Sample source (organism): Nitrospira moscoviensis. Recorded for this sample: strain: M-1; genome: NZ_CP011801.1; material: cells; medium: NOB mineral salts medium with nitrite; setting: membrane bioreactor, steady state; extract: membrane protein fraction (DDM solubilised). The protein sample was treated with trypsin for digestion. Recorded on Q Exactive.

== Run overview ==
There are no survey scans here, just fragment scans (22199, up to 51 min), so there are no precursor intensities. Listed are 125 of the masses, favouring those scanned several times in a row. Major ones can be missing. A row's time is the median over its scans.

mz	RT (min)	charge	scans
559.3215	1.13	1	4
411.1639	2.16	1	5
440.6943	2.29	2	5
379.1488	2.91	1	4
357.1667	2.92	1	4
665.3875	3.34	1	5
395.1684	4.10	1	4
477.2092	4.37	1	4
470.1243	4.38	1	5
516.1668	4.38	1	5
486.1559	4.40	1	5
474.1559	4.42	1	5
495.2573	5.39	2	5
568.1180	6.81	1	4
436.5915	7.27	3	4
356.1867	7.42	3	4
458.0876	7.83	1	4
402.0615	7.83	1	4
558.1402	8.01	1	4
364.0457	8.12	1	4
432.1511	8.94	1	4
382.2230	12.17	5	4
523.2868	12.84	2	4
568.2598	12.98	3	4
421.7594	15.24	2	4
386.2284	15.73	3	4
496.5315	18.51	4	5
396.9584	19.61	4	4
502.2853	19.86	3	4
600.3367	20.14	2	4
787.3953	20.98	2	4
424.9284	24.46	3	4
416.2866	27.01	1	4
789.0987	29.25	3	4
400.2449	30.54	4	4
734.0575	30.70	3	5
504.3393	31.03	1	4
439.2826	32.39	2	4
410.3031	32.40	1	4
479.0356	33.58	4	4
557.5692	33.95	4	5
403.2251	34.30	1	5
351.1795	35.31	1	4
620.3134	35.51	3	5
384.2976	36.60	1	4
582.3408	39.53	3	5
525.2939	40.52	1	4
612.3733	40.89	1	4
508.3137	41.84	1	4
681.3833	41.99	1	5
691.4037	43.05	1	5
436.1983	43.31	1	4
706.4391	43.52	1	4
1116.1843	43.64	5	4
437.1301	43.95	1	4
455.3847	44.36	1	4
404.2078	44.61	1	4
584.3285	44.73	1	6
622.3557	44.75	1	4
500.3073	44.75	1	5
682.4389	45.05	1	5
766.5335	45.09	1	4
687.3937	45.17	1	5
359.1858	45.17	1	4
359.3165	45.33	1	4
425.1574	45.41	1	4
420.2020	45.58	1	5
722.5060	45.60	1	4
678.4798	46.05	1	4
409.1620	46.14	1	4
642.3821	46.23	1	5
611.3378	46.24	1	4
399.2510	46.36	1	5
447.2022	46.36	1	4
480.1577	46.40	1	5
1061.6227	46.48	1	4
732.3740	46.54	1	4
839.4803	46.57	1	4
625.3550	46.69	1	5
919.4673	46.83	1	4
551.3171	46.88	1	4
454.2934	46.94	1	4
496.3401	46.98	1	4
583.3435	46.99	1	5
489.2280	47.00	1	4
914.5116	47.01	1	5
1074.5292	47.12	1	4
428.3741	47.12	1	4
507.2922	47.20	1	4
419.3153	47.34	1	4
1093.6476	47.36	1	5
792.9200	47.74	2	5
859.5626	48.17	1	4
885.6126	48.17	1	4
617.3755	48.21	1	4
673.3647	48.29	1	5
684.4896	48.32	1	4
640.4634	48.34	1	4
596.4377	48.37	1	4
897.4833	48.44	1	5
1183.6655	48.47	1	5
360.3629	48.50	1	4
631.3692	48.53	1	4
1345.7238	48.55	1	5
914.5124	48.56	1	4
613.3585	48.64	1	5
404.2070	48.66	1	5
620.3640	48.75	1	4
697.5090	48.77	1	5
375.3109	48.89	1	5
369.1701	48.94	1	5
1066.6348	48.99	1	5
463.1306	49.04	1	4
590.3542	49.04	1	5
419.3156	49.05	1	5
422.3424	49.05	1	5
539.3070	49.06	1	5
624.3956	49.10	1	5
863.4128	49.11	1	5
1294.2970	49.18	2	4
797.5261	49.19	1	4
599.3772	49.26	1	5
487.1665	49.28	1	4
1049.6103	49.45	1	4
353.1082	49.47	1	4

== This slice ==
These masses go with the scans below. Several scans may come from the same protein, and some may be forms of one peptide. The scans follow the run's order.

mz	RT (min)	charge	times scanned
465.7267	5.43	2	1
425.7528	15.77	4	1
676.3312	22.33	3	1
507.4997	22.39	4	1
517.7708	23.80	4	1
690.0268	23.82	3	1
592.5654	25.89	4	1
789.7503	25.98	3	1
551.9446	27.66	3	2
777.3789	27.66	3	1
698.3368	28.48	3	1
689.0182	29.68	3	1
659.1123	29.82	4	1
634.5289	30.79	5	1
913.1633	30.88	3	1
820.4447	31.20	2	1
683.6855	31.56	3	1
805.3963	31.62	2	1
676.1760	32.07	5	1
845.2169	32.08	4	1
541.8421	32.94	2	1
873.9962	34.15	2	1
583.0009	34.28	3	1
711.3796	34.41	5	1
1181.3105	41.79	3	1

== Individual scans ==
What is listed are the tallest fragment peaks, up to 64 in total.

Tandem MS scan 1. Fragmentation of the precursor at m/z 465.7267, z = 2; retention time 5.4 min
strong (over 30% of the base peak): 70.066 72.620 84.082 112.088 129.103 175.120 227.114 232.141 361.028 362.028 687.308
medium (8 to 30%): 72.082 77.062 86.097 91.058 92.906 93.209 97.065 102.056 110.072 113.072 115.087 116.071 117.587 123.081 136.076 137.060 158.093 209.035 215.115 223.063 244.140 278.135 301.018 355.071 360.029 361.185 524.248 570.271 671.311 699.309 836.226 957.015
Peptide: SRYYEGR
Match confidence: high, 99%
Protein: RND efflux system, membrane fusion protein (NITMOv2_0024, A0A0K2G6A9)
Marked peaks: y1 = 175.120 | y2 = 232.141 | y3 = 361.185 | y4 = 524.248 | y5 = 687.308 | b2 = 244.140 | b4 = 570.271 | b5 = 699.309 | y1-NH3 = 158.093 | y2-NH3 = 215.115 | b2-NH3 = 227.114 | immonium E = 102.056 | immonium R-NH3 = 112.088 | immonium Y = 136.076

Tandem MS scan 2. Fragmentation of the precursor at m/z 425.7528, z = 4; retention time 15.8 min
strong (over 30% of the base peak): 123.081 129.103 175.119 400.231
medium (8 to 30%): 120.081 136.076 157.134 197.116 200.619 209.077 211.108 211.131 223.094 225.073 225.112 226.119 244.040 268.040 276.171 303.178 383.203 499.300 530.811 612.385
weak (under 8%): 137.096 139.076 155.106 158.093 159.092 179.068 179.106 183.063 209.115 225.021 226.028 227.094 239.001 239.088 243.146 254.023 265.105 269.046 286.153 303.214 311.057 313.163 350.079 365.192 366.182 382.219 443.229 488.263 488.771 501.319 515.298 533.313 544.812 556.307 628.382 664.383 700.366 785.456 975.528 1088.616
Peptide: FKGTVKENAILVPQR
Match confidence: high, 98%
Protein: RND efflux system, membrane fusion protein (NITMOv2_0024, A0A0K2G6A9)
Marked peaks: y1 = 175.119 | y2 = 303.178 | y3 = 400.231 | y3^2+ = 200.619 | y4 = 499.300 | y5 = 612.385 | b2 = 276.171 | b5 = 533.313 | b9 = 975.528 | b9^2+ = 488.263 | b10 = 1088.616 | b10^2+ = 544.812 | y1-NH3 = 158.093 | y2-NH3 = 286.153 | y3-H2O = 382.219 | y3-NH3 = 383.203 | b5-H2O = 515.298 | internal PQ = 226.119 | internal KENA = 443.229 | immonium F = 120.081

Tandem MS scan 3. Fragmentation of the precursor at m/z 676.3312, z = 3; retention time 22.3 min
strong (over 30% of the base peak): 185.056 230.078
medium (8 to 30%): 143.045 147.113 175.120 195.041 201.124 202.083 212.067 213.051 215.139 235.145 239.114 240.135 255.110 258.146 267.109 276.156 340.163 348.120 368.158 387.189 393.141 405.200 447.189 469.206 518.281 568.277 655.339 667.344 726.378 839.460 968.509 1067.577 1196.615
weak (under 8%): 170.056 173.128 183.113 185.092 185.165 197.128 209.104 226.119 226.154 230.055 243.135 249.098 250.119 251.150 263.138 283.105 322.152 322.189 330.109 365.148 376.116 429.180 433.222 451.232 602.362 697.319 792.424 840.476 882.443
Peptide: DNYVTTHEVEIAHLEEK
Match confidence: high, 99%
Protein: Putative Quinol-cytochrome c reductase, FeS subunit, modulated with PRC-barrel (Modular protein) (NITMOv2_0734, A0A0K2G8A8)
Marked peaks: y1 = 147.113 | y2 = 276.156 | y3 = 405.200 | y4 = 518.281 | y5 = 655.339 | y6 = 726.378 | y7 = 839.460 | y8 = 968.509 | y9 = 1067.577 | y10 = 1196.615 | y11^2+ = 667.344 | b2 = 230.078 | b3 = 393.141 | y2-H2O = 258.146 | y3-H2O = 387.189 | b2-H2O = 212.067 | b2-NH3 = 213.051 | b3-NH3 = 376.116 | a2 = 202.083 | a3 = 365.148 | internal VT-CO = 173.128 | internal VT-H2O = 183.113 | internal VT = 201.124 | internal AH = 209.104 | internal EI-CO = 215.139 | internal YV-CO = 235.145 | internal TH = 239.114 | internal EI = 243.135 | internal HE-H2O = 249.098 | internal HL = 251.150 | internal YV = 263.138 | internal HE = 267.109 | internal TTH-H2O = 322.152 | internal IAH = 322.189 | internal TTH = 340.163 | internal THE = 368.158 | internal EIAH = 451.232 | internal TTHE = 469.206

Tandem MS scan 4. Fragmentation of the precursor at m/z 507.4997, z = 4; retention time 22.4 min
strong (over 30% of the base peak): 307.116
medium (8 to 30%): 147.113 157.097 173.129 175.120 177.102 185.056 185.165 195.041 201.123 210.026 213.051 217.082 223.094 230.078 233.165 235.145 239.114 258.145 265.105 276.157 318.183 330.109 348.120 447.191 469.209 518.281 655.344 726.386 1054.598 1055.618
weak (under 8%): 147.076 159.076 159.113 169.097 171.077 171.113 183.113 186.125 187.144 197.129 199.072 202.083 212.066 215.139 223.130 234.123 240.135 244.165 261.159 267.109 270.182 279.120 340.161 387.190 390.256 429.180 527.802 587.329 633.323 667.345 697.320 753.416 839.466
The same neutral mass as scan 3, in a different charge state and at about the same time. Shared peaks include that scan's b2, y1, y2, y4, y5, y6, y7 and y11^2+.
Peptide: DNYVTTHEVEIAHLEEK
Match confidence: high, 99%
Protein: Putative Quinol-cytochrome c reductase, FeS subunit, modulated with PRC-barrel (Modular protein) (NITMOv2_0734, A0A0K2G8A8)
Marked peaks: y1 = 147.113 | y2 = 276.157 | y4 = 518.281 | y5 = 655.344 | y6 = 726.386 | y7 = 839.466 | y11^2+ = 667.345 | b2 = 230.078 | y2-H2O = 258.145 | y3-H2O = 387.190 | b2-H2O = 212.066 | b2-NH3 = 213.051 | a2 = 202.083 | internal TTH = 340.161 | internal TTHE = 469.209

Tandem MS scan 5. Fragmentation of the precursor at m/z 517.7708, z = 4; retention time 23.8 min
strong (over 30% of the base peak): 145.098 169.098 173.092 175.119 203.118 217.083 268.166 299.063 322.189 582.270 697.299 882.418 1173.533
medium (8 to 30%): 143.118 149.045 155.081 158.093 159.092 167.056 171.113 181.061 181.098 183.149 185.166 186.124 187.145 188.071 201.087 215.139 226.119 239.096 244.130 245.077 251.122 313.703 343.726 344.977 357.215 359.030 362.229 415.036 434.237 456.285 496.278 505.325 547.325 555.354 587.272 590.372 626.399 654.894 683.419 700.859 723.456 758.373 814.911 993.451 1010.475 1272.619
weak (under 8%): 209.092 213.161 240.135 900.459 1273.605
Peptide: ATPAVLDKVYQGKDMEFR
Match confidence: high, 99%
Protein: Putative Quinol-cytochrome c reductase, FeS subunit, modulated with PRC-barrel (Modular protein) (NITMOv2_0734, A0A0K2G8A8)
Marked peaks: y1 = 175.119 | y2 = 322.189 | y3^2+ = 226.119 | y4 = 582.270 | y5 = 697.299 | y7 = 882.418 | y8 = 1010.475 | y9 = 1173.533 | y9^2+ = 587.272 | y10 = 1272.619 | y11^2+ = 700.859 | y12^2+ = 758.373 | y13^2+ = 814.911 | b2 = 173.092 | y1-NH3 = 158.093 | y8-NH3 = 993.451 | b2-H2O = 155.081 | a2 = 145.098 | internal PAV = 268.166 | internal LDK = 357.215 | internal VLDK = 456.285 | internal PAVLD = 496.278

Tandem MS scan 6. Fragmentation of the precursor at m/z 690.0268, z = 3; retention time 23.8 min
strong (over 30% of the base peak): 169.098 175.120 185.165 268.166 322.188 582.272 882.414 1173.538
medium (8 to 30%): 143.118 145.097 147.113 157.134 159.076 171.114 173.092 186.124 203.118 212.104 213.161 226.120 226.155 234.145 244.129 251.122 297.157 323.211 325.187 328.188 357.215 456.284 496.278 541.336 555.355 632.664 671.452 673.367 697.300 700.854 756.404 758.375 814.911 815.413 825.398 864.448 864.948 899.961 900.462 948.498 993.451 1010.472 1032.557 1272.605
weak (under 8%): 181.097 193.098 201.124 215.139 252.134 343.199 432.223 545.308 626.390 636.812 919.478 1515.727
The same neutral mass as scan 5, in a different charge state and at about the same time. Shared peaks include scan 5's y5, y7, y8, y9, y10, y11^2+, y12^2+ and y13^2+.
Peptide: ATPAVLDKVYQGKDMEFR
Match confidence: high, 99%
Protein: Putative Quinol-cytochrome c reductase, FeS subunit, modulated with PRC-barrel (Modular protein) (NITMOv2_0734, A0A0K2G8A8)
Marked peaks: y1 = 175.120 | y2 = 322.188 | y3^2+ = 226.120 | y4 = 582.272 | y5 = 697.300 | y6 = 825.398 | y7 = 882.414 | y8 = 1010.472 | y9 = 1173.538 | y10 = 1272.605 | y10^2+ = 636.812 | y11^2+ = 700.854 | y12 = 1515.727 | y12^2+ = 758.375 | y13^2+ = 814.911 | y14^2+ = 864.448 | y15^2+ = 899.961 | y16^2+ = 948.498 | y16^3+ = 632.664 | b2 = 173.092 | y8-NH3 = 993.451 | b3-H2O = 252.134 | a2 = 145.097 | internal AV-CO = 143.118 | internal PA = 169.098 | internal AV = 171.114 | internal VL-CO = 185.165 | internal GK = 186.124 | internal VL = 213.161 | internal DK = 244.129 | internal PAV = 268.166 | internal VLD = 328.188 | internal DKV = 343.199 | internal LDK = 357.215 | internal VLDK = 456.284 | internal PAVLD = 496.278 | y13^2+ isotope = 815.413 | y14^2+ isotope = 864.948 | y15^2+ isotope = 900.462

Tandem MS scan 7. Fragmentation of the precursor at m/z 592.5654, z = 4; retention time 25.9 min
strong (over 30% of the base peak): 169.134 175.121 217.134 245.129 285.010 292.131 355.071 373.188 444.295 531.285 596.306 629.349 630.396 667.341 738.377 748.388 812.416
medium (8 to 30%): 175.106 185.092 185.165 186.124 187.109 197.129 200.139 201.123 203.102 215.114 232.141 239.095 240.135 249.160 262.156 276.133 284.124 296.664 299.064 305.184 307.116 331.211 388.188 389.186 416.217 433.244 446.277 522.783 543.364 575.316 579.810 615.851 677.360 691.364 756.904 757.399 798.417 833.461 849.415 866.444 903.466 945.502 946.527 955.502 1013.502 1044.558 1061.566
Peptide: KGDKLYQIDPVPFQAAYQSAK
Match confidence: high, 99%
Protein: RND efflux system, membrane fusion protein (NITMOv2_0024, A0A0K2G6A9)
Marked peaks: y3 = 305.184 | y4 = 433.244 | y5 = 596.306 | y6 = 667.341 | y7 = 738.377 | y8 = 866.444 | y9 = 1013.502 | b2 = 186.124 | b7 = 833.461 | b8 = 946.527 | b9 = 1061.566 | b9^2+ = 531.285 | b10^2+ = 579.810 | b11^2+ = 629.349 | y2-H2O = 200.139 | y2-NH3 = 201.123 | y4-NH3 = 416.217 | y8-NH3 = 849.415 | b3-NH3 = 284.124 | internal PFQ = 373.188

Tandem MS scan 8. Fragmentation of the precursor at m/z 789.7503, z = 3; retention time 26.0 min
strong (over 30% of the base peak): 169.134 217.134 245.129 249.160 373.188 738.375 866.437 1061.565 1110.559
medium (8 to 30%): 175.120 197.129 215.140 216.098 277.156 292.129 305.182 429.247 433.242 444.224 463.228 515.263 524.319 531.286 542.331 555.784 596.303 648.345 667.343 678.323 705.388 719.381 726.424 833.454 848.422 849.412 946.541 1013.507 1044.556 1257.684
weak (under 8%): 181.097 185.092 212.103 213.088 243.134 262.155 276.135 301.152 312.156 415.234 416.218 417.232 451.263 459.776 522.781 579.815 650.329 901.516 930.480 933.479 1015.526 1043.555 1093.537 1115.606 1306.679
The same neutral mass as scan 7, at another charge and at about the same time. Shared peaks include scan 7's b10^2+, y3, y4, y5, y6, y7, y8 and y9.
Peptide: KGDKLYQIDPVPFQAAYQSAK
Match confidence: high, 99%
Protein: RND efflux system, membrane fusion protein (NITMOv2_0024, A0A0K2G6A9)
Marked peaks: y3 = 305.182 | y4 = 433.242 | y5 = 596.303 | y6 = 667.343 | y7 = 738.375 | y8 = 866.437 | y9 = 1013.507 | y10 = 1110.559 | y10^2+ = 555.784 | y12 = 1306.679 | b3 = 301.152 | b4 = 429.247 | b5 = 542.331 | b6 = 705.388 | b7 = 833.454 | b7^2+ = 417.232 | b8 = 946.541 | b9 = 1061.565 | b9^2+ = 531.286 | b10^2+ = 579.815 | b11 = 1257.684 | y4-H2O = 415.234 | y4-NH3 = 416.218 | y8-H2O = 848.422 | y8-NH3 = 849.412 | y10-NH3 = 1093.537 | b5-H2O = 524.319 | b9-H2O = 1043.555 | internal PV-CO = 169.134 | internal DP-CO = 185.092 | internal PV = 197.129 | internal DP = 213.088 | internal QS = 216.098 | internal PF-CO = 217.134 | internal PF = 245.129 | internal LY-CO = 249.160 | internal FQ = 276.135 | internal LY = 277.156 | internal YQ = 292.129 | internal DPV = 312.156 | internal PFQ = 373.188 | internal PFQA = 444.224 | internal PFQAA = 515.263 | internal PFQAAY = 678.323 | b9-H2O isotope = 1044.556

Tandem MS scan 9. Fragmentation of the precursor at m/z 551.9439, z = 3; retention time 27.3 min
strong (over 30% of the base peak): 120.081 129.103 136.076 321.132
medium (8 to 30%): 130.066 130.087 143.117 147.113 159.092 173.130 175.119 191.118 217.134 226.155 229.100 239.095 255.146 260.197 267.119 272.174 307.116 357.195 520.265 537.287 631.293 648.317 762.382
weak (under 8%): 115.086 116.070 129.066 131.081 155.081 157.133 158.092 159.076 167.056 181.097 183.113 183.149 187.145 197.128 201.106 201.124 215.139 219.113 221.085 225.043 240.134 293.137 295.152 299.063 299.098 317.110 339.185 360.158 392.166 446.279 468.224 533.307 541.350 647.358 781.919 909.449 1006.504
Peptide: KPMYQPFDNSWLK
Match confidence: high, 99%
Protein: Putative Quinol-cytochrome c reductase, FeS subunit, modulated with PRC-barrel (Modular protein) (NITMOv2_0734, A0A0K2G8A8)
Marked peaks: y1 = 147.113 | y2 = 260.197 | y3 = 446.279 | y4 = 533.307 | y5 = 647.358 | y6 = 762.382 | y7 = 909.449 | y8 = 1006.504 | b2 = 226.155 | b3 = 357.195 | b4 = 520.265 | b5 = 648.317 | y1-H2O = 129.103 | y1-NH3 = 130.087 | b3-H2O = 339.185 | b5-NH3 = 631.293 | internal DNS-H2O = 299.098 | internal DNS = 317.110 | internal PFD = 360.158 | internal PMY = 392.166 | immonium F = 120.081 | immonium Y = 136.076 | immonium W = 159.092

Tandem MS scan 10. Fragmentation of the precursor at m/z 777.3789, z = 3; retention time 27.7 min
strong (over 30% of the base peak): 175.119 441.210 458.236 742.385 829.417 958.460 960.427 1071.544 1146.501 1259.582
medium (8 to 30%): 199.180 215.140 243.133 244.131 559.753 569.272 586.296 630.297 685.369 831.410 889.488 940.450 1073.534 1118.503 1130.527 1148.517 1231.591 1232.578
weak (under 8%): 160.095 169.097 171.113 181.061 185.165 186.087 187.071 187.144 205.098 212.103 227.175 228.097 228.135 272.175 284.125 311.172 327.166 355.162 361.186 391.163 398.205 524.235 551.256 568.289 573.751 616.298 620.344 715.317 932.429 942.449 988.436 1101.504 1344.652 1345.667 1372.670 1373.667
Peptide: ASSWQDREWIIESGVQPGER
Match confidence: high, 99%
Protein: RND efflux system, membrane fusion protein (NITMOv2_0024, A0A0K2G6A9)
Marked peaks: y1 = 175.119 | y3 = 361.186 | y4 = 458.236 | y5 = 586.296 | y6 = 685.369 | y7 = 742.385 | y8 = 829.417 | y9 = 958.460 | y10 = 1071.544 | b8 = 960.427 | b9 = 1146.501 | b9^2+ = 573.751 | b10 = 1259.582 | b10^2+ = 630.297 | b11 = 1372.670 | y4-NH3 = 441.210 | y5-H2O = 568.289 | y5-NH3 = 569.272 | y9-H2O = 940.450 | b3-H2O = 228.097 | a8 = 932.429 | a9 = 1118.503 | a10 = 1231.591 | internal GE = 187.071 | internal II-CO = 199.180 | internal IE-CO = 215.140 | internal II = 227.175 | internal VQ = 228.135 | internal IE = 243.133 | internal SGV = 244.131 | internal PGE = 284.125 | b11 isotope = 1373.667

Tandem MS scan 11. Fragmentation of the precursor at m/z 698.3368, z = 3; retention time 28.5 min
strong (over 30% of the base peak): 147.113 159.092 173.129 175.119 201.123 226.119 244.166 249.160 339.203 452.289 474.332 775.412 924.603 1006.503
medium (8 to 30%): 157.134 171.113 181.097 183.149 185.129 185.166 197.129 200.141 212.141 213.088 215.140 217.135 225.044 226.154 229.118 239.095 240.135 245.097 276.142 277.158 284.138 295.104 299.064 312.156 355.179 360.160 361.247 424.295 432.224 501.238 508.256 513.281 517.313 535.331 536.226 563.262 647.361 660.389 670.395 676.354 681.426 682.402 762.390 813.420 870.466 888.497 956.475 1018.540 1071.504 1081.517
Against scan 9, the neutral mass is about 439.18 Da heavier. The peaks in common include scan 9's y1, y5, y6 and y8.
Peptide: YLM[Oxidation]KPM[Oxidation]YQPFDNSWLK
Match confidence: fairly high, 90%
Protein: Putative Quinol-cytochrome c reductase, FeS subunit, modulated with PRC-barrel (Modular protein) (NITMOv2_0734, A0A0K2G8A8)
Marked peaks: y1 = 147.113 | y5 = 647.361 | y6 = 762.390 | y8 = 1006.503 | b2 = 277.158 | y15-H2O^2+ = 956.475 | a2 = 249.160 | immonium W = 159.092

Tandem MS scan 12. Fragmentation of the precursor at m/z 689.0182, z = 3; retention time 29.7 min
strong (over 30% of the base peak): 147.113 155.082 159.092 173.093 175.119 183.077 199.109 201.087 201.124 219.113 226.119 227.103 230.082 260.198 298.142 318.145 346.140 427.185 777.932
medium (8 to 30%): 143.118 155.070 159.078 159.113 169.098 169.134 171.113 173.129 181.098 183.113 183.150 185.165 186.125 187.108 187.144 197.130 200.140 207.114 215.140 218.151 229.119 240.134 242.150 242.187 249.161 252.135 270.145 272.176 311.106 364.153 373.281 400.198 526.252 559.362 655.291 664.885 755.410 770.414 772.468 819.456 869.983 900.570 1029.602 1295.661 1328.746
Peptide: EAYM[Oxidation]PEAEVEKNVWILK
Match confidence: high, 99%
Protein: Putative Quinol-cytochrome c reductase, FeS subunit, modulated with PRC-barrel (Modular protein) (NITMOv2_0734, A0A0K2G8A8)
Marked peaks: y1 = 147.113 | y2 = 260.198 | y3 = 373.281 | y3^2+ = 187.144 | y4 = 559.362 | y6 = 772.468 | y7 = 900.570 | y8 = 1029.602 | y11^2+ = 664.885 | y13^2+ = 777.932 | b2 = 201.087 | b3 = 364.153 | y2-H2O = 242.187 | b2-H2O = 183.077 | b3-H2O = 346.140 | a2 = 173.093 | internal PEA = 298.142 | internal NVW = 400.198 | internal PEAE = 427.185 | internal PEAEV = 526.252 | internal PEAEVE = 655.291 | immonium W = 159.092

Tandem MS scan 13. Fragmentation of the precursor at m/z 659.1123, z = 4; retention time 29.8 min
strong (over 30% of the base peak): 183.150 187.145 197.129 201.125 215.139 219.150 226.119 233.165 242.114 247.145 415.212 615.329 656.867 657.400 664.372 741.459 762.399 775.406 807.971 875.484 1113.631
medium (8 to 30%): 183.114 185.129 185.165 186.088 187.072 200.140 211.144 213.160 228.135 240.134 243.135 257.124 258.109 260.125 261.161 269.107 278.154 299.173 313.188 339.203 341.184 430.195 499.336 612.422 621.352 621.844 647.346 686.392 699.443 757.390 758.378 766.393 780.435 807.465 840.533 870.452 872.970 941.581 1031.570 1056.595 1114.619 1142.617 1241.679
Peptide: AVQQGPQGPIVFVAGAGDTVEIRPVK
Match confidence: fairly high, 90%
Protein: RND efflux system, membrane fusion protein (NITMOv2_0024, A0A0K2G6A9)
Marked peaks: y4 = 499.336 | y5 = 612.422 | y6 = 741.459 | y7 = 840.533 | y8 = 941.581 | y9 = 1056.595 | y10 = 1113.631 | y12 = 1241.679 | y12^2+ = 621.352 | y13^2+ = 656.867 | b3 = 299.173 | b8 = 766.393

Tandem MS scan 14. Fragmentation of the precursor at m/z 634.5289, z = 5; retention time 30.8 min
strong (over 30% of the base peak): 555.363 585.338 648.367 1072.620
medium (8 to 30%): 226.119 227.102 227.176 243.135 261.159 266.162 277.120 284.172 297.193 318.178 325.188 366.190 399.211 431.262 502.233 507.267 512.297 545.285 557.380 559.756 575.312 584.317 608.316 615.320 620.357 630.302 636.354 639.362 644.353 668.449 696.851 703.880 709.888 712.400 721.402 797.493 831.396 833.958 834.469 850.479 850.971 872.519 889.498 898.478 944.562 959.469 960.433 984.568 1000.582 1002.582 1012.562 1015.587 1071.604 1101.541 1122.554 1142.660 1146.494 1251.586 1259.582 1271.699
Peptide: ASSWQDREWIIESGVQPGERVIVGGFHK as its M+1 isotope
Match confidence: fairly high, 90%
Protein: RND efflux system, membrane fusion protein (NITMOv2_0024, A0A0K2G6A9)
Marked peaks: y2 = 284.172 | y5 = 545.285 | y6 = 644.353 | y12^2+ = 648.367 | y13^2+ = 712.400 | y16^2+ = 833.958 | y17^2+ = 898.478 | b9 = 1146.494 | b10 = 1259.582 | b10^2+ = 630.302 | y2-H2O = 266.162 | y12-H2O^2+ = 639.362 | y13-NH3^2+ = 703.880 | internal VQP = 325.188

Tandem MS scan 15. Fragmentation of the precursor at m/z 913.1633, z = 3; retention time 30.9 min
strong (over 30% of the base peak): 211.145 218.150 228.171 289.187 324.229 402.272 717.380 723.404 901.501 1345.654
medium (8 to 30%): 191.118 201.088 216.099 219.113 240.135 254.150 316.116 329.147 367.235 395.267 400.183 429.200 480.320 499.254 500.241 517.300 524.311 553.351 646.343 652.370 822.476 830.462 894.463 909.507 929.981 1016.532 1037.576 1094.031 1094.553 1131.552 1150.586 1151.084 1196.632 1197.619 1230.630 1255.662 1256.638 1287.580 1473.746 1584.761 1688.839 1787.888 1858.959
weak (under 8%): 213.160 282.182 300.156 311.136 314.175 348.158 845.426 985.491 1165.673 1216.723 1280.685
Peptide: VKPLLAEQAVSQKDVDDAIAEDLAAK
Match confidence: high, 99%
Protein: RND efflux system, membrane fusion protein (NITMOv2_0024, A0A0K2G6A9)
Marked peaks: y2 = 218.150 | y3 = 289.187 | y4 = 402.272 | y5 = 517.300 | y6 = 646.343 | y7 = 717.380 | y8 = 830.462 | y9 = 901.501 | y10 = 1016.532 | y11 = 1131.552 | y12 = 1230.630 | y13 = 1345.654 | y14 = 1473.746 | y16 = 1688.839 | y17 = 1787.888 | y17^2+ = 894.463 | y18 = 1858.959 | y18^2+ = 929.981 | y21^2+ = 1094.031 | y22^2+ = 1150.586 | y24^2+ = 1255.662 | b2 = 228.171 | y15-NH3 = 1584.761 | y19-NH3^2+ = 985.491 | b2-NH3 = 211.145 | b7-H2O^2+ = 367.235 | b20-H2O^2+ = 1037.576 | internal AE = 201.088 | internal SQ = 216.099 | internal DAI = 300.156 | internal AEQ-H2O = 311.136 | internal AED = 316.116 | internal PLL = 324.229 | internal AEQ = 329.147 | internal PLLA = 395.267 | internal AEQA = 400.183 | internal IAED = 429.200 | internal PLLAE = 524.311 | internal PLLAEQ = 652.370 | y22^2+ isotope = 1151.084

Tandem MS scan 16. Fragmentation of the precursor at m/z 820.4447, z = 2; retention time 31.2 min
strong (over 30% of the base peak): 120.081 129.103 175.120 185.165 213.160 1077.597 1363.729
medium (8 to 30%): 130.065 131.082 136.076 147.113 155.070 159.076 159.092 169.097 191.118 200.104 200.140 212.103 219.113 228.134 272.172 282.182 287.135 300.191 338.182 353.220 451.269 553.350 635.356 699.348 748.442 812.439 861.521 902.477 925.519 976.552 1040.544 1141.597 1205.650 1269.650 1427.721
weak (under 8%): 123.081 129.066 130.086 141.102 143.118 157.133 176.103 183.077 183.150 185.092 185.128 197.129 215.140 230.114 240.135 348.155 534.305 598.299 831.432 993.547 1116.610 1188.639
Peptide: LVSAQTDLLTM[Oxidation]IYR
Match confidence: high, 99%
Protein: RND efflux system, membrane fusion protein (NITMOv2_0024, A0A0K2G6A9)
Marked peaks: y1 = 175.120 | y2 = 338.182 | y3 = 451.269 | y4 = 598.299 | y5 = 699.348 | y6 = 812.439 | y7 = 925.519 | y8 = 1040.544 | y9 = 1141.597 | y10 = 1269.650 | y12 = 1427.721 | b2 = 213.160 | b3 = 300.191 | y4-CH4SO = 534.305 | y5-CH4SO = 635.356 | y7-CH4SO = 861.521 | y8-CH4SO = 976.552 | y9-CH4SO = 1077.597 | y10-CH4SO = 1205.650 | y12-CH4SO = 1363.729 | b3-H2O = 282.182 | b4-H2O = 353.220 | a2 = 185.165 | internal SAQ = 287.135 | immonium Y = 136.076

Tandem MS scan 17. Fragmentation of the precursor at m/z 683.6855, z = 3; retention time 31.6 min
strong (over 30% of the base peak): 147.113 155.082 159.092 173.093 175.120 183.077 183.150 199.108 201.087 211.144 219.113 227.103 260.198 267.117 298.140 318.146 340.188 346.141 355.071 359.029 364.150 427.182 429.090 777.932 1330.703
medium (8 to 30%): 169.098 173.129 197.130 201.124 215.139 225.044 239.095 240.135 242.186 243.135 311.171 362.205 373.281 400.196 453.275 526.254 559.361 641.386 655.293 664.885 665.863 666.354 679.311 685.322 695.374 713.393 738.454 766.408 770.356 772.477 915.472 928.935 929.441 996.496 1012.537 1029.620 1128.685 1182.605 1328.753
Compared with scan 12, the neutral mass is about 16.00 Da lighter. Shared peaks include that scan's y1, y2, y3, y4, y6, y8, y11^2+ and y13^2+.
Peptide: EAYMPEAEVEKNVWILK
Match confidence: high, 99%
Protein: Putative Quinol-cytochrome c reductase, FeS subunit, modulated with PRC-barrel (Modular protein) (NITMOv2_0734, A0A0K2G8A8)
Marked peaks: y1 = 147.113 | y2 = 260.198 | y3 = 373.281 | y4 = 559.361 | y6 = 772.477 | y8 = 1029.620 | y9 = 1128.685 | y11 = 1328.753 | y11^2+ = 664.885 | y13^2+ = 777.932 | b2 = 201.087 | b3 = 364.150 | y2-H2O = 242.186 | b2-H2O = 183.077 | b3-H2O = 346.141 | a2 = 173.093 | internal PEA = 298.140 | internal NVW = 400.196 | internal PEAE = 427.182 | internal PEAEV = 526.254 | internal PEAEVE = 655.293 | immonium W = 159.092

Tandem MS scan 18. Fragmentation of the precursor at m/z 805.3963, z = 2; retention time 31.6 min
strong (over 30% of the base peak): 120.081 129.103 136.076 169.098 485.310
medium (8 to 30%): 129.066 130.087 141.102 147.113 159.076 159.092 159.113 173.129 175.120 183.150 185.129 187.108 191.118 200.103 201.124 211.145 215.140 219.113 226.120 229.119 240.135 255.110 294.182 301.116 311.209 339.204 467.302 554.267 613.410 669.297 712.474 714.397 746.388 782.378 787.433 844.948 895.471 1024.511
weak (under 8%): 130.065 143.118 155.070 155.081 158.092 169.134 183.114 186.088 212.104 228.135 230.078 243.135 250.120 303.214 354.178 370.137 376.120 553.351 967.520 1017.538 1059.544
Peptide: VSAGGDVEIIDMEFK
Match confidence: high, 99%
Protein: Putative Quinol-cytochrome c reductase, FeS subunit, modulated with PRC-barrel (Modular protein) (NITMOv2_0734, A0A0K2G8A8)
Marked peaks: y1 = 147.113 | y2 = 294.182 | y4 = 554.267 | y5 = 669.297 | y6 = 782.378 | y7 = 895.471 | y8 = 1024.511 | b2 = 187.108 | y1-H2O = 129.103 | y1-NH3 = 130.087 | b2-H2O = 169.098 | b3-H2O = 240.135 | b5-H2O = 354.178 | a2 = 159.113 | internal AGG = 186.088 | internal GGD = 230.078 | internal AGGD = 301.116 | internal DME = 376.120 | immonium F = 120.081

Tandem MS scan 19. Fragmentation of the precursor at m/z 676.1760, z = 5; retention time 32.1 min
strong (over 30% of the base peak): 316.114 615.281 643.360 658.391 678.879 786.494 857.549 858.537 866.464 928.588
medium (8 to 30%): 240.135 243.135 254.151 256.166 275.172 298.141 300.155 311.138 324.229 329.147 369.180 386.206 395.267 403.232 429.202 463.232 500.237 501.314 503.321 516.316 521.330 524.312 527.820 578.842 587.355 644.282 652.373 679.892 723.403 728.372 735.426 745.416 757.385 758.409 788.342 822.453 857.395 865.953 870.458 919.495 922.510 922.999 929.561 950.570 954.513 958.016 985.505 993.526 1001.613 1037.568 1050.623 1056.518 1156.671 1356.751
Peptide: VKPLLAEQAVSQKDVDDAIAEDLAAKAALQGAK
Match confidence: fairly high, 90%
Protein: RND efflux system, membrane fusion protein (NITMOv2_0024, A0A0K2G6A9)
Marked peaks: y3 = 275.172 | y4 = 403.232 | y5 = 516.316 | y6 = 587.355 | y7 = 658.391 | y8 = 786.494 | y11^2+ = 521.330 | y12 = 1156.671 | y12^2+ = 578.842 | y13^2+ = 643.360 | y14 = 1356.751 | y14^2+ = 678.879 | y15^2+ = 735.426 | b9 = 950.570 | b18^2+ = 954.513 | y4-NH3 = 386.206 | b14-H2O^2+ = 745.416 | b20-H2O^2+ = 1037.568 | internal AIA = 256.166 | internal DAI = 300.155 | internal AEQ-H2O = 311.138 | internal AED = 316.114 | internal PLL = 324.229 | internal AEQ = 329.147 | internal PLLA = 395.267 | internal IAED = 429.202 | internal PLLAE = 524.312 | internal PLLAEQ = 652.373

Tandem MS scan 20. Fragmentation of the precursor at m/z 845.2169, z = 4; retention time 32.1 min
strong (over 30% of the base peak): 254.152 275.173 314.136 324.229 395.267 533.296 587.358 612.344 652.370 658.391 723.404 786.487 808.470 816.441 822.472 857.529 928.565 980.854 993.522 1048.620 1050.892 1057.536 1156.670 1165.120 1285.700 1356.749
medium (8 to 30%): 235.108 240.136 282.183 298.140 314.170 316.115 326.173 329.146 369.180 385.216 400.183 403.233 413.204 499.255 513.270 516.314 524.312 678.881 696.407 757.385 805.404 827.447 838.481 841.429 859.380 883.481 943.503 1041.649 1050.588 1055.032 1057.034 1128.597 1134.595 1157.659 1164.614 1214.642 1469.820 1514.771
Peptide: VKPLLAEQAVSQKDVDDAIAEDLAAKAALQGAK as its M+1 isotope
Match confidence: fairly high, 85%
Next best: other [very low, 15%]
Protein: RND efflux system, membrane fusion protein (NITMOv2_0024, A0A0K2G6A9)
Marked peaks: y3 = 275.173 | y4 = 403.233 | y5 = 516.314 | y6 = 587.358 | y7 = 658.391 | y8 = 786.487 | y9 = 857.529 | y10 = 928.565 | y11 = 1041.649 | y12 = 1156.670 | y13 = 1285.700 | y14 = 1356.749 | y14^2+ = 678.881 | y15 = 1469.820 | y23^2+ = 1164.614 | internal LAE = 314.170 | internal AED = 316.115 | internal PLL = 324.229 | internal AEQ = 329.146 | internal PLLA = 395.267 | internal AEQA = 400.183 | internal PLLAE = 524.312 | internal PLLAEQ = 652.370 | y23^2+ isotope = 1165.120

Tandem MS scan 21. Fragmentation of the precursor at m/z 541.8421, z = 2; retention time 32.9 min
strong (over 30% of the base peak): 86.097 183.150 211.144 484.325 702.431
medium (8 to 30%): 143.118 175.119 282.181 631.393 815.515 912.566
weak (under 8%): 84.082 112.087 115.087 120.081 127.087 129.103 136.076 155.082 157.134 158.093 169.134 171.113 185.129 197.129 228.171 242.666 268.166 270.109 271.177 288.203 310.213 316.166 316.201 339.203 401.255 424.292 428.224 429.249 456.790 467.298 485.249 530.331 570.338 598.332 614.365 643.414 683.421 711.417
Peptide: GLPIAFPVLR
Match confidence: high, 99%
Protein: Putative Quinol-cytochrome c reductase, FeS subunit, modulated with PRC-barrel (Modular protein) (NITMOv2_0734, A0A0K2G8A8)
Marked peaks: y1 = 175.119 | y2 = 288.203 | y4 = 484.325 | y5 = 631.393 | y5^2+ = 316.201 | y6 = 702.431 | y7 = 815.515 | y8 = 912.566 | y8^2+ = 456.790 | b2 = 171.113 | b3 = 268.166 | y1-NH3 = 158.093 | y2-NH3 = 271.177 | y4-NH3 = 467.298 | y5-NH3 = 614.365 | a2 = 143.118 | internal IA-CO = 157.134 | internal PV-CO = 169.134 | internal LP-CO = 183.150 | internal IA = 185.129 | internal PV = 197.129 | internal LP = 211.144 | internal PIA = 282.181 | internal PVL = 310.213 | internal AFP = 316.166 | internal PIAF = 429.249 | immonium L/I = 86.097 | immonium R-NH3 = 112.087 | immonium F = 120.081

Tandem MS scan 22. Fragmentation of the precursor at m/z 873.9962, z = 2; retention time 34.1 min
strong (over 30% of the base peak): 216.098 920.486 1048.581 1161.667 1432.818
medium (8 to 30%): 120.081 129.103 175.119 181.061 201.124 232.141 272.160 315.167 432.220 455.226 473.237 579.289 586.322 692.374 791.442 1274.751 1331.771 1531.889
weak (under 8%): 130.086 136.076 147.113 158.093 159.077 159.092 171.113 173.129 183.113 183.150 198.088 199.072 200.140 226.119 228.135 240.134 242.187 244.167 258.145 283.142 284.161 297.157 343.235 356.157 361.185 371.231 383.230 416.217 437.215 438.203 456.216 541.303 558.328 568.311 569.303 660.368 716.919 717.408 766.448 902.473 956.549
Peptide: SQVTGILKEVLFAEGR
Match confidence: high, 99%
Protein: RND efflux system, membrane fusion protein (NITMOv2_0024, A0A0K2G6A9)
Marked peaks: y1 = 175.119 | y2 = 232.141 | y3 = 361.185 | y4 = 432.220 | y5 = 579.289 | y6 = 692.374 | y7 = 791.442 | y8 = 920.486 | y9 = 1048.581 | y10 = 1161.667 | y11 = 1274.751 | y12 = 1331.771 | y13 = 1432.818 | y13^2+ = 716.919 | y14 = 1531.889 | y14^2+ = 766.448 | b2 = 216.098 | b3 = 315.167 | b4 = 416.217 | b5 = 473.237 | b6 = 586.322 | b9 = 956.549 | y1-NH3 = 158.093 | y8-H2O = 902.473 | b2-H2O = 198.088 | b2-NH3 = 199.072 | b3-H2O = 297.157 | b5-H2O = 455.226 | b6-H2O = 568.311 | a6 = 558.328 | internal TG = 159.077 | internal GI = 171.113 | internal VT-CO = 173.129 | internal VT-H2O = 183.113 | internal QV-CO = 200.140 | internal VT = 201.124 | internal QV = 228.135 | internal KE-H2O = 240.134 | internal LK = 242.187 | internal KE = 258.145 | internal TGI = 272.160 | internal LKE = 371.231 | immonium F = 120.081

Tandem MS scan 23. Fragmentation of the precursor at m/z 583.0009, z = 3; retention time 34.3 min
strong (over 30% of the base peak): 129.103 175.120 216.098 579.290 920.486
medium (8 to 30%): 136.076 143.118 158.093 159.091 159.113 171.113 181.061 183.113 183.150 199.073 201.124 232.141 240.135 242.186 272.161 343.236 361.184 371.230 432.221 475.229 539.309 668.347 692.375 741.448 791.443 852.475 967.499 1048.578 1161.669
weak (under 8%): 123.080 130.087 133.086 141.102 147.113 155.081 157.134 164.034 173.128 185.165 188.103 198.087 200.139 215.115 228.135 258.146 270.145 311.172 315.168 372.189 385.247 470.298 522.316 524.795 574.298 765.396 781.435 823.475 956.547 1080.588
The same neutral mass as scan 22, at another charge and at about the same time. Shared peaks include that scan's y3, y4, y5, y6, y7, y8, y9 and y10.
Peptide: SQVTGILKEVLFAEGR
Match confidence: high, 99%
Protein: RND efflux system, membrane fusion protein (NITMOv2_0024, A0A0K2G6A9)
Marked peaks: y1 = 175.120 | y2 = 232.141 | y3 = 361.184 | y4 = 432.221 | y5 = 579.290 | y6 = 692.375 | y7 = 791.443 | y8 = 920.486 | y9 = 1048.578 | y9^2+ = 524.795 | y10 = 1161.669 | b2 = 216.098 | b3 = 315.168 | b9 = 956.547 | y1-NH3 = 158.093 | y2-NH3 = 215.115 | b2-H2O = 198.087 | b2-NH3 = 199.073 | a2 = 188.103 | internal GI-CO = 143.118 | internal GI = 171.113 | internal VT-CO = 173.128 | internal VT-H2O = 183.113 | internal QV-CO = 200.139 | internal VT = 201.124 | internal QV = 228.135 | internal KE-H2O = 240.135 | internal LK = 242.186 | internal KE = 258.146 | internal TGI = 272.161 | internal LKE = 371.230 | internal TGIL = 385.247 | internal LKEV = 470.298

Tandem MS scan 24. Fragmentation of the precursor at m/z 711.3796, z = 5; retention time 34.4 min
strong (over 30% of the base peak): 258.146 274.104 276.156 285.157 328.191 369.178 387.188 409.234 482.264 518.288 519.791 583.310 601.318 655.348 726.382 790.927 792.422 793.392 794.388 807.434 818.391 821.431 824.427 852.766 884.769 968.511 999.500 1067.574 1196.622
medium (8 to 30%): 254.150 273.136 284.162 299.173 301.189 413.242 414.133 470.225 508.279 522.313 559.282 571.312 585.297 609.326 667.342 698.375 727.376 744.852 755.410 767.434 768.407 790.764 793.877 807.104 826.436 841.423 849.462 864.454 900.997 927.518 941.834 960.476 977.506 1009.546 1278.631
Peptide: TLSADLLALPPFQRDNYVTTHEVEIAHLEEK as its M+3 isotope
Match confidence: low, 60%
Next best: TLSADLLALPPFQRDN[Deamidated]YVTTHEVEIAHLEEK as its M+2 isotope [very low, 20%]; TLSADLLALPPFQ[Deamidated]RDNYVTTHEVEIAHLEEK as its M+2 isotope [very low, 5%]
Protein: Putative Quinol-cytochrome c reductase, FeS subunit, modulated with PRC-barrel (Modular protein) (NITMOv2_0734, A0A0K2G8A8)
Marked peaks (first sequence): y2 = 276.156 | y4 = 518.288 | y5 = 655.348 | y6 = 726.382 | y8 = 968.511 | y9 = 1067.574 | y10 = 1196.622 | y11^2+ = 667.342 | y22^3+ = 884.769 | b6 = 601.318 | y2-H2O = 258.146 | y3-H2O = 387.188 | b3-H2O = 284.162 | b5-H2O = 470.225 | b6-H2O = 583.310 | b8-H2O = 767.434 | internal SAD = 274.104 | internal ADLL = 413.242

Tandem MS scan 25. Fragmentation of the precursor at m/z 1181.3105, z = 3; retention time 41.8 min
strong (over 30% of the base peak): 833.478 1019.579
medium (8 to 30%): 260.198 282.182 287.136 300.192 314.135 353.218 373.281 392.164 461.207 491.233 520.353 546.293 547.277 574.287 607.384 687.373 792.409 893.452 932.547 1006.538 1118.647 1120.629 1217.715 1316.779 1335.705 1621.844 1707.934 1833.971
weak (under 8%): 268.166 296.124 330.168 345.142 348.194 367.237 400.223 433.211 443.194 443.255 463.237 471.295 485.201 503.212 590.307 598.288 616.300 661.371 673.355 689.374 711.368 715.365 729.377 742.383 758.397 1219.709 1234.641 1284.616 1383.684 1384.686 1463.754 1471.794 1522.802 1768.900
Peptide: LVSAQTDLLTMIYRIDPMYVVVSVPESFLLK as its M+1 isotope
Match confidence: fairly high, 90%
Protein: RND efflux system, membrane fusion protein (NITMOv2_0024, A0A0K2G6A9)
Marked peaks: y2 = 260.198 | y3 = 373.281 | y4 = 520.353 | y5 = 607.384 | y7 = 833.478 | y8 = 932.547 | y9 = 1019.579 | y10 = 1118.647 | y11 = 1217.715 | y12 = 1316.779 | y15 = 1707.934 | b3 = 300.192 | b7 = 715.365 | b16 = 1833.971 | b3-H2O = 282.182 | b4-H2O = 353.218 | a7 = 687.373 | internal SAQ = 287.136 | internal PES-H2O = 296.124 | internal PES = 314.135 | internal TDL = 330.168 | internal QTD = 345.142 | internal SFL = 348.194 | internal PMY = 392.164 | internal PESF = 461.207 | internal PMYV = 491.233 | internal PESFL = 574.287 | internal PMYVVV = 689.374

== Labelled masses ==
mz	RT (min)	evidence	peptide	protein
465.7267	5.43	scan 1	SRYYEGR	RND efflux system, membrane fusion protein (A0A0K2G6A9)
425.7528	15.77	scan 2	FKGTVKENAILVPQR	RND efflux system, membrane fusion protein (A0A0K2G6A9)
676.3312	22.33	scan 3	DNYVTTHEVEIAHLEEK	Putative Quinol-cytochrome c reductase, FeS subunit, modulated with PRC-barrel (Modular protein) (A0A0K2G8A8)
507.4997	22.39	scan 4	DNYVTTHEVEIAHLEEK	Putative Quinol-cytochrome c reductase, FeS subunit, modulated with PRC-barrel (Modular protein) (A0A0K2G8A8)
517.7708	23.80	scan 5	ATPAVLDKVYQGKDMEFR	Putative Quinol-cytochrome c reductase, FeS subunit, modulated with PRC-barrel (Modular protein) (A0A0K2G8A8)
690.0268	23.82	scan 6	ATPAVLDKVYQGKDMEFR	Putative Quinol-cytochrome c reductase, FeS subunit, modulated with PRC-barrel (Modular protein) (A0A0K2G8A8)
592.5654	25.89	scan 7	KGDKLYQIDPVPFQAAYQSAK	RND efflux system, membrane fusion protein (A0A0K2G6A9)
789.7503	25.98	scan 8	KGDKLYQIDPVPFQAAYQSAK	RND efflux system, membrane fusion protein (A0A0K2G6A9)
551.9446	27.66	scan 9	KPMYQPFDNSWLK	Putative Quinol-cytochrome c reductase, FeS subunit, modulated with PRC-barrel (Modular protein) (A0A0K2G8A8)
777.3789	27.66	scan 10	ASSWQDREWIIESGVQPGER	RND efflux system, membrane fusion protein (A0A0K2G6A9)
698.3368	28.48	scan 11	YLM[Oxidation]KPM[Oxidation]YQPFDNSWLK	Putative Quinol-cytochrome c reductase, FeS subunit, modulated with PRC-barrel (Modular protein) (A0A0K2G8A8)
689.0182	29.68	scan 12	EAYM[Oxidation]PEAEVEKNVWILK	Putative Quinol-cytochrome c reductase, FeS subunit, modulated with PRC-barrel (Modular protein) (A0A0K2G8A8)
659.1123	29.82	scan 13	AVQQGPQGPIVFVAGAGDTVEIRPVK	RND efflux system, membrane fusion protein (A0A0K2G6A9)
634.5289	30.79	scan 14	ASSWQDREWIIESGVQPGERVIVGGFHK as its M+1 isotope	RND efflux system, membrane fusion protein (A0A0K2G6A9)
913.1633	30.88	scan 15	VKPLLAEQAVSQKDVDDAIAEDLAAK	RND efflux system, membrane fusion protein (A0A0K2G6A9)
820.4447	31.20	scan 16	LVSAQTDLLTM[Oxidation]IYR	RND efflux system, membrane fusion protein (A0A0K2G6A9)
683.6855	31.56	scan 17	EAYMPEAEVEKNVWILK	Putative Quinol-cytochrome c reductase, FeS subunit, modulated with PRC-barrel (Modular protein) (A0A0K2G8A8)
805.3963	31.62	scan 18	VSAGGDVEIIDMEFK	Putative Quinol-cytochrome c reductase, FeS subunit, modulated with PRC-barrel (Modular protein) (A0A0K2G8A8)
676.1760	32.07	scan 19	VKPLLAEQAVSQKDVDDAIAEDLAAKAALQGAK	RND efflux system, membrane fusion protein (A0A0K2G6A9)
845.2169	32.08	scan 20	VKPLLAEQAVSQKDVDDAIAEDLAAKAALQGAK as its M+1 isotope	RND efflux system, membrane fusion protein (A0A0K2G6A9)
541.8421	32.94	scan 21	GLPIAFPVLR	Putative Quinol-cytochrome c reductase, FeS subunit, modulated with PRC-barrel (Modular protein) (A0A0K2G8A8)
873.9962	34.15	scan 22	SQVTGILKEVLFAEGR	RND efflux system, membrane fusion protein (A0A0K2G6A9)
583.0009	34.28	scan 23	SQVTGILKEVLFAEGR	RND efflux system, membrane fusion protein (A0A0K2G6A9)
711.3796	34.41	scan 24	TLSADLLALPPFQRDNYVTTHEVEIAHLEEK as its M+3 isotope (uncertain)	Putative Quinol-cytochrome c reductase, FeS subunit, modulated with PRC-barrel (Modular protein) (A0A0K2G8A8)
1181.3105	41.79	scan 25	LVSAQTDLLTMIYRIDPMYVVVSVPESFLLK as its M+1 isotope	RND efflux system, membrane fusion protein (A0A0K2G6A9)

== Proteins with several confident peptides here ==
- Scans 1, 2, 7, 8, 10, 13, 14, 15, 16, 19, 20, 22, 23 and 25: 11 peptides of RND efflux system, membrane fusion protein (NITMOv2_0024, A0A0K2G6A9). These scans cover residues 75-90, 94-114, 134-166, 192-229 and 302-370 of its 415 residues.
- Scans 3, 4, 5, 6, 9, 11, 12, 17, 18, 21 and 24: 8 peptides of Putative Quinol-cytochrome c reductase, FeS subunit, modulated with PRC-barrel (Modular protein) (NITMOv2_0734, A0A0K2G8A8). These scans cover residues 65-95, 132-157, 181-215 and 288-302 of its 312 residues.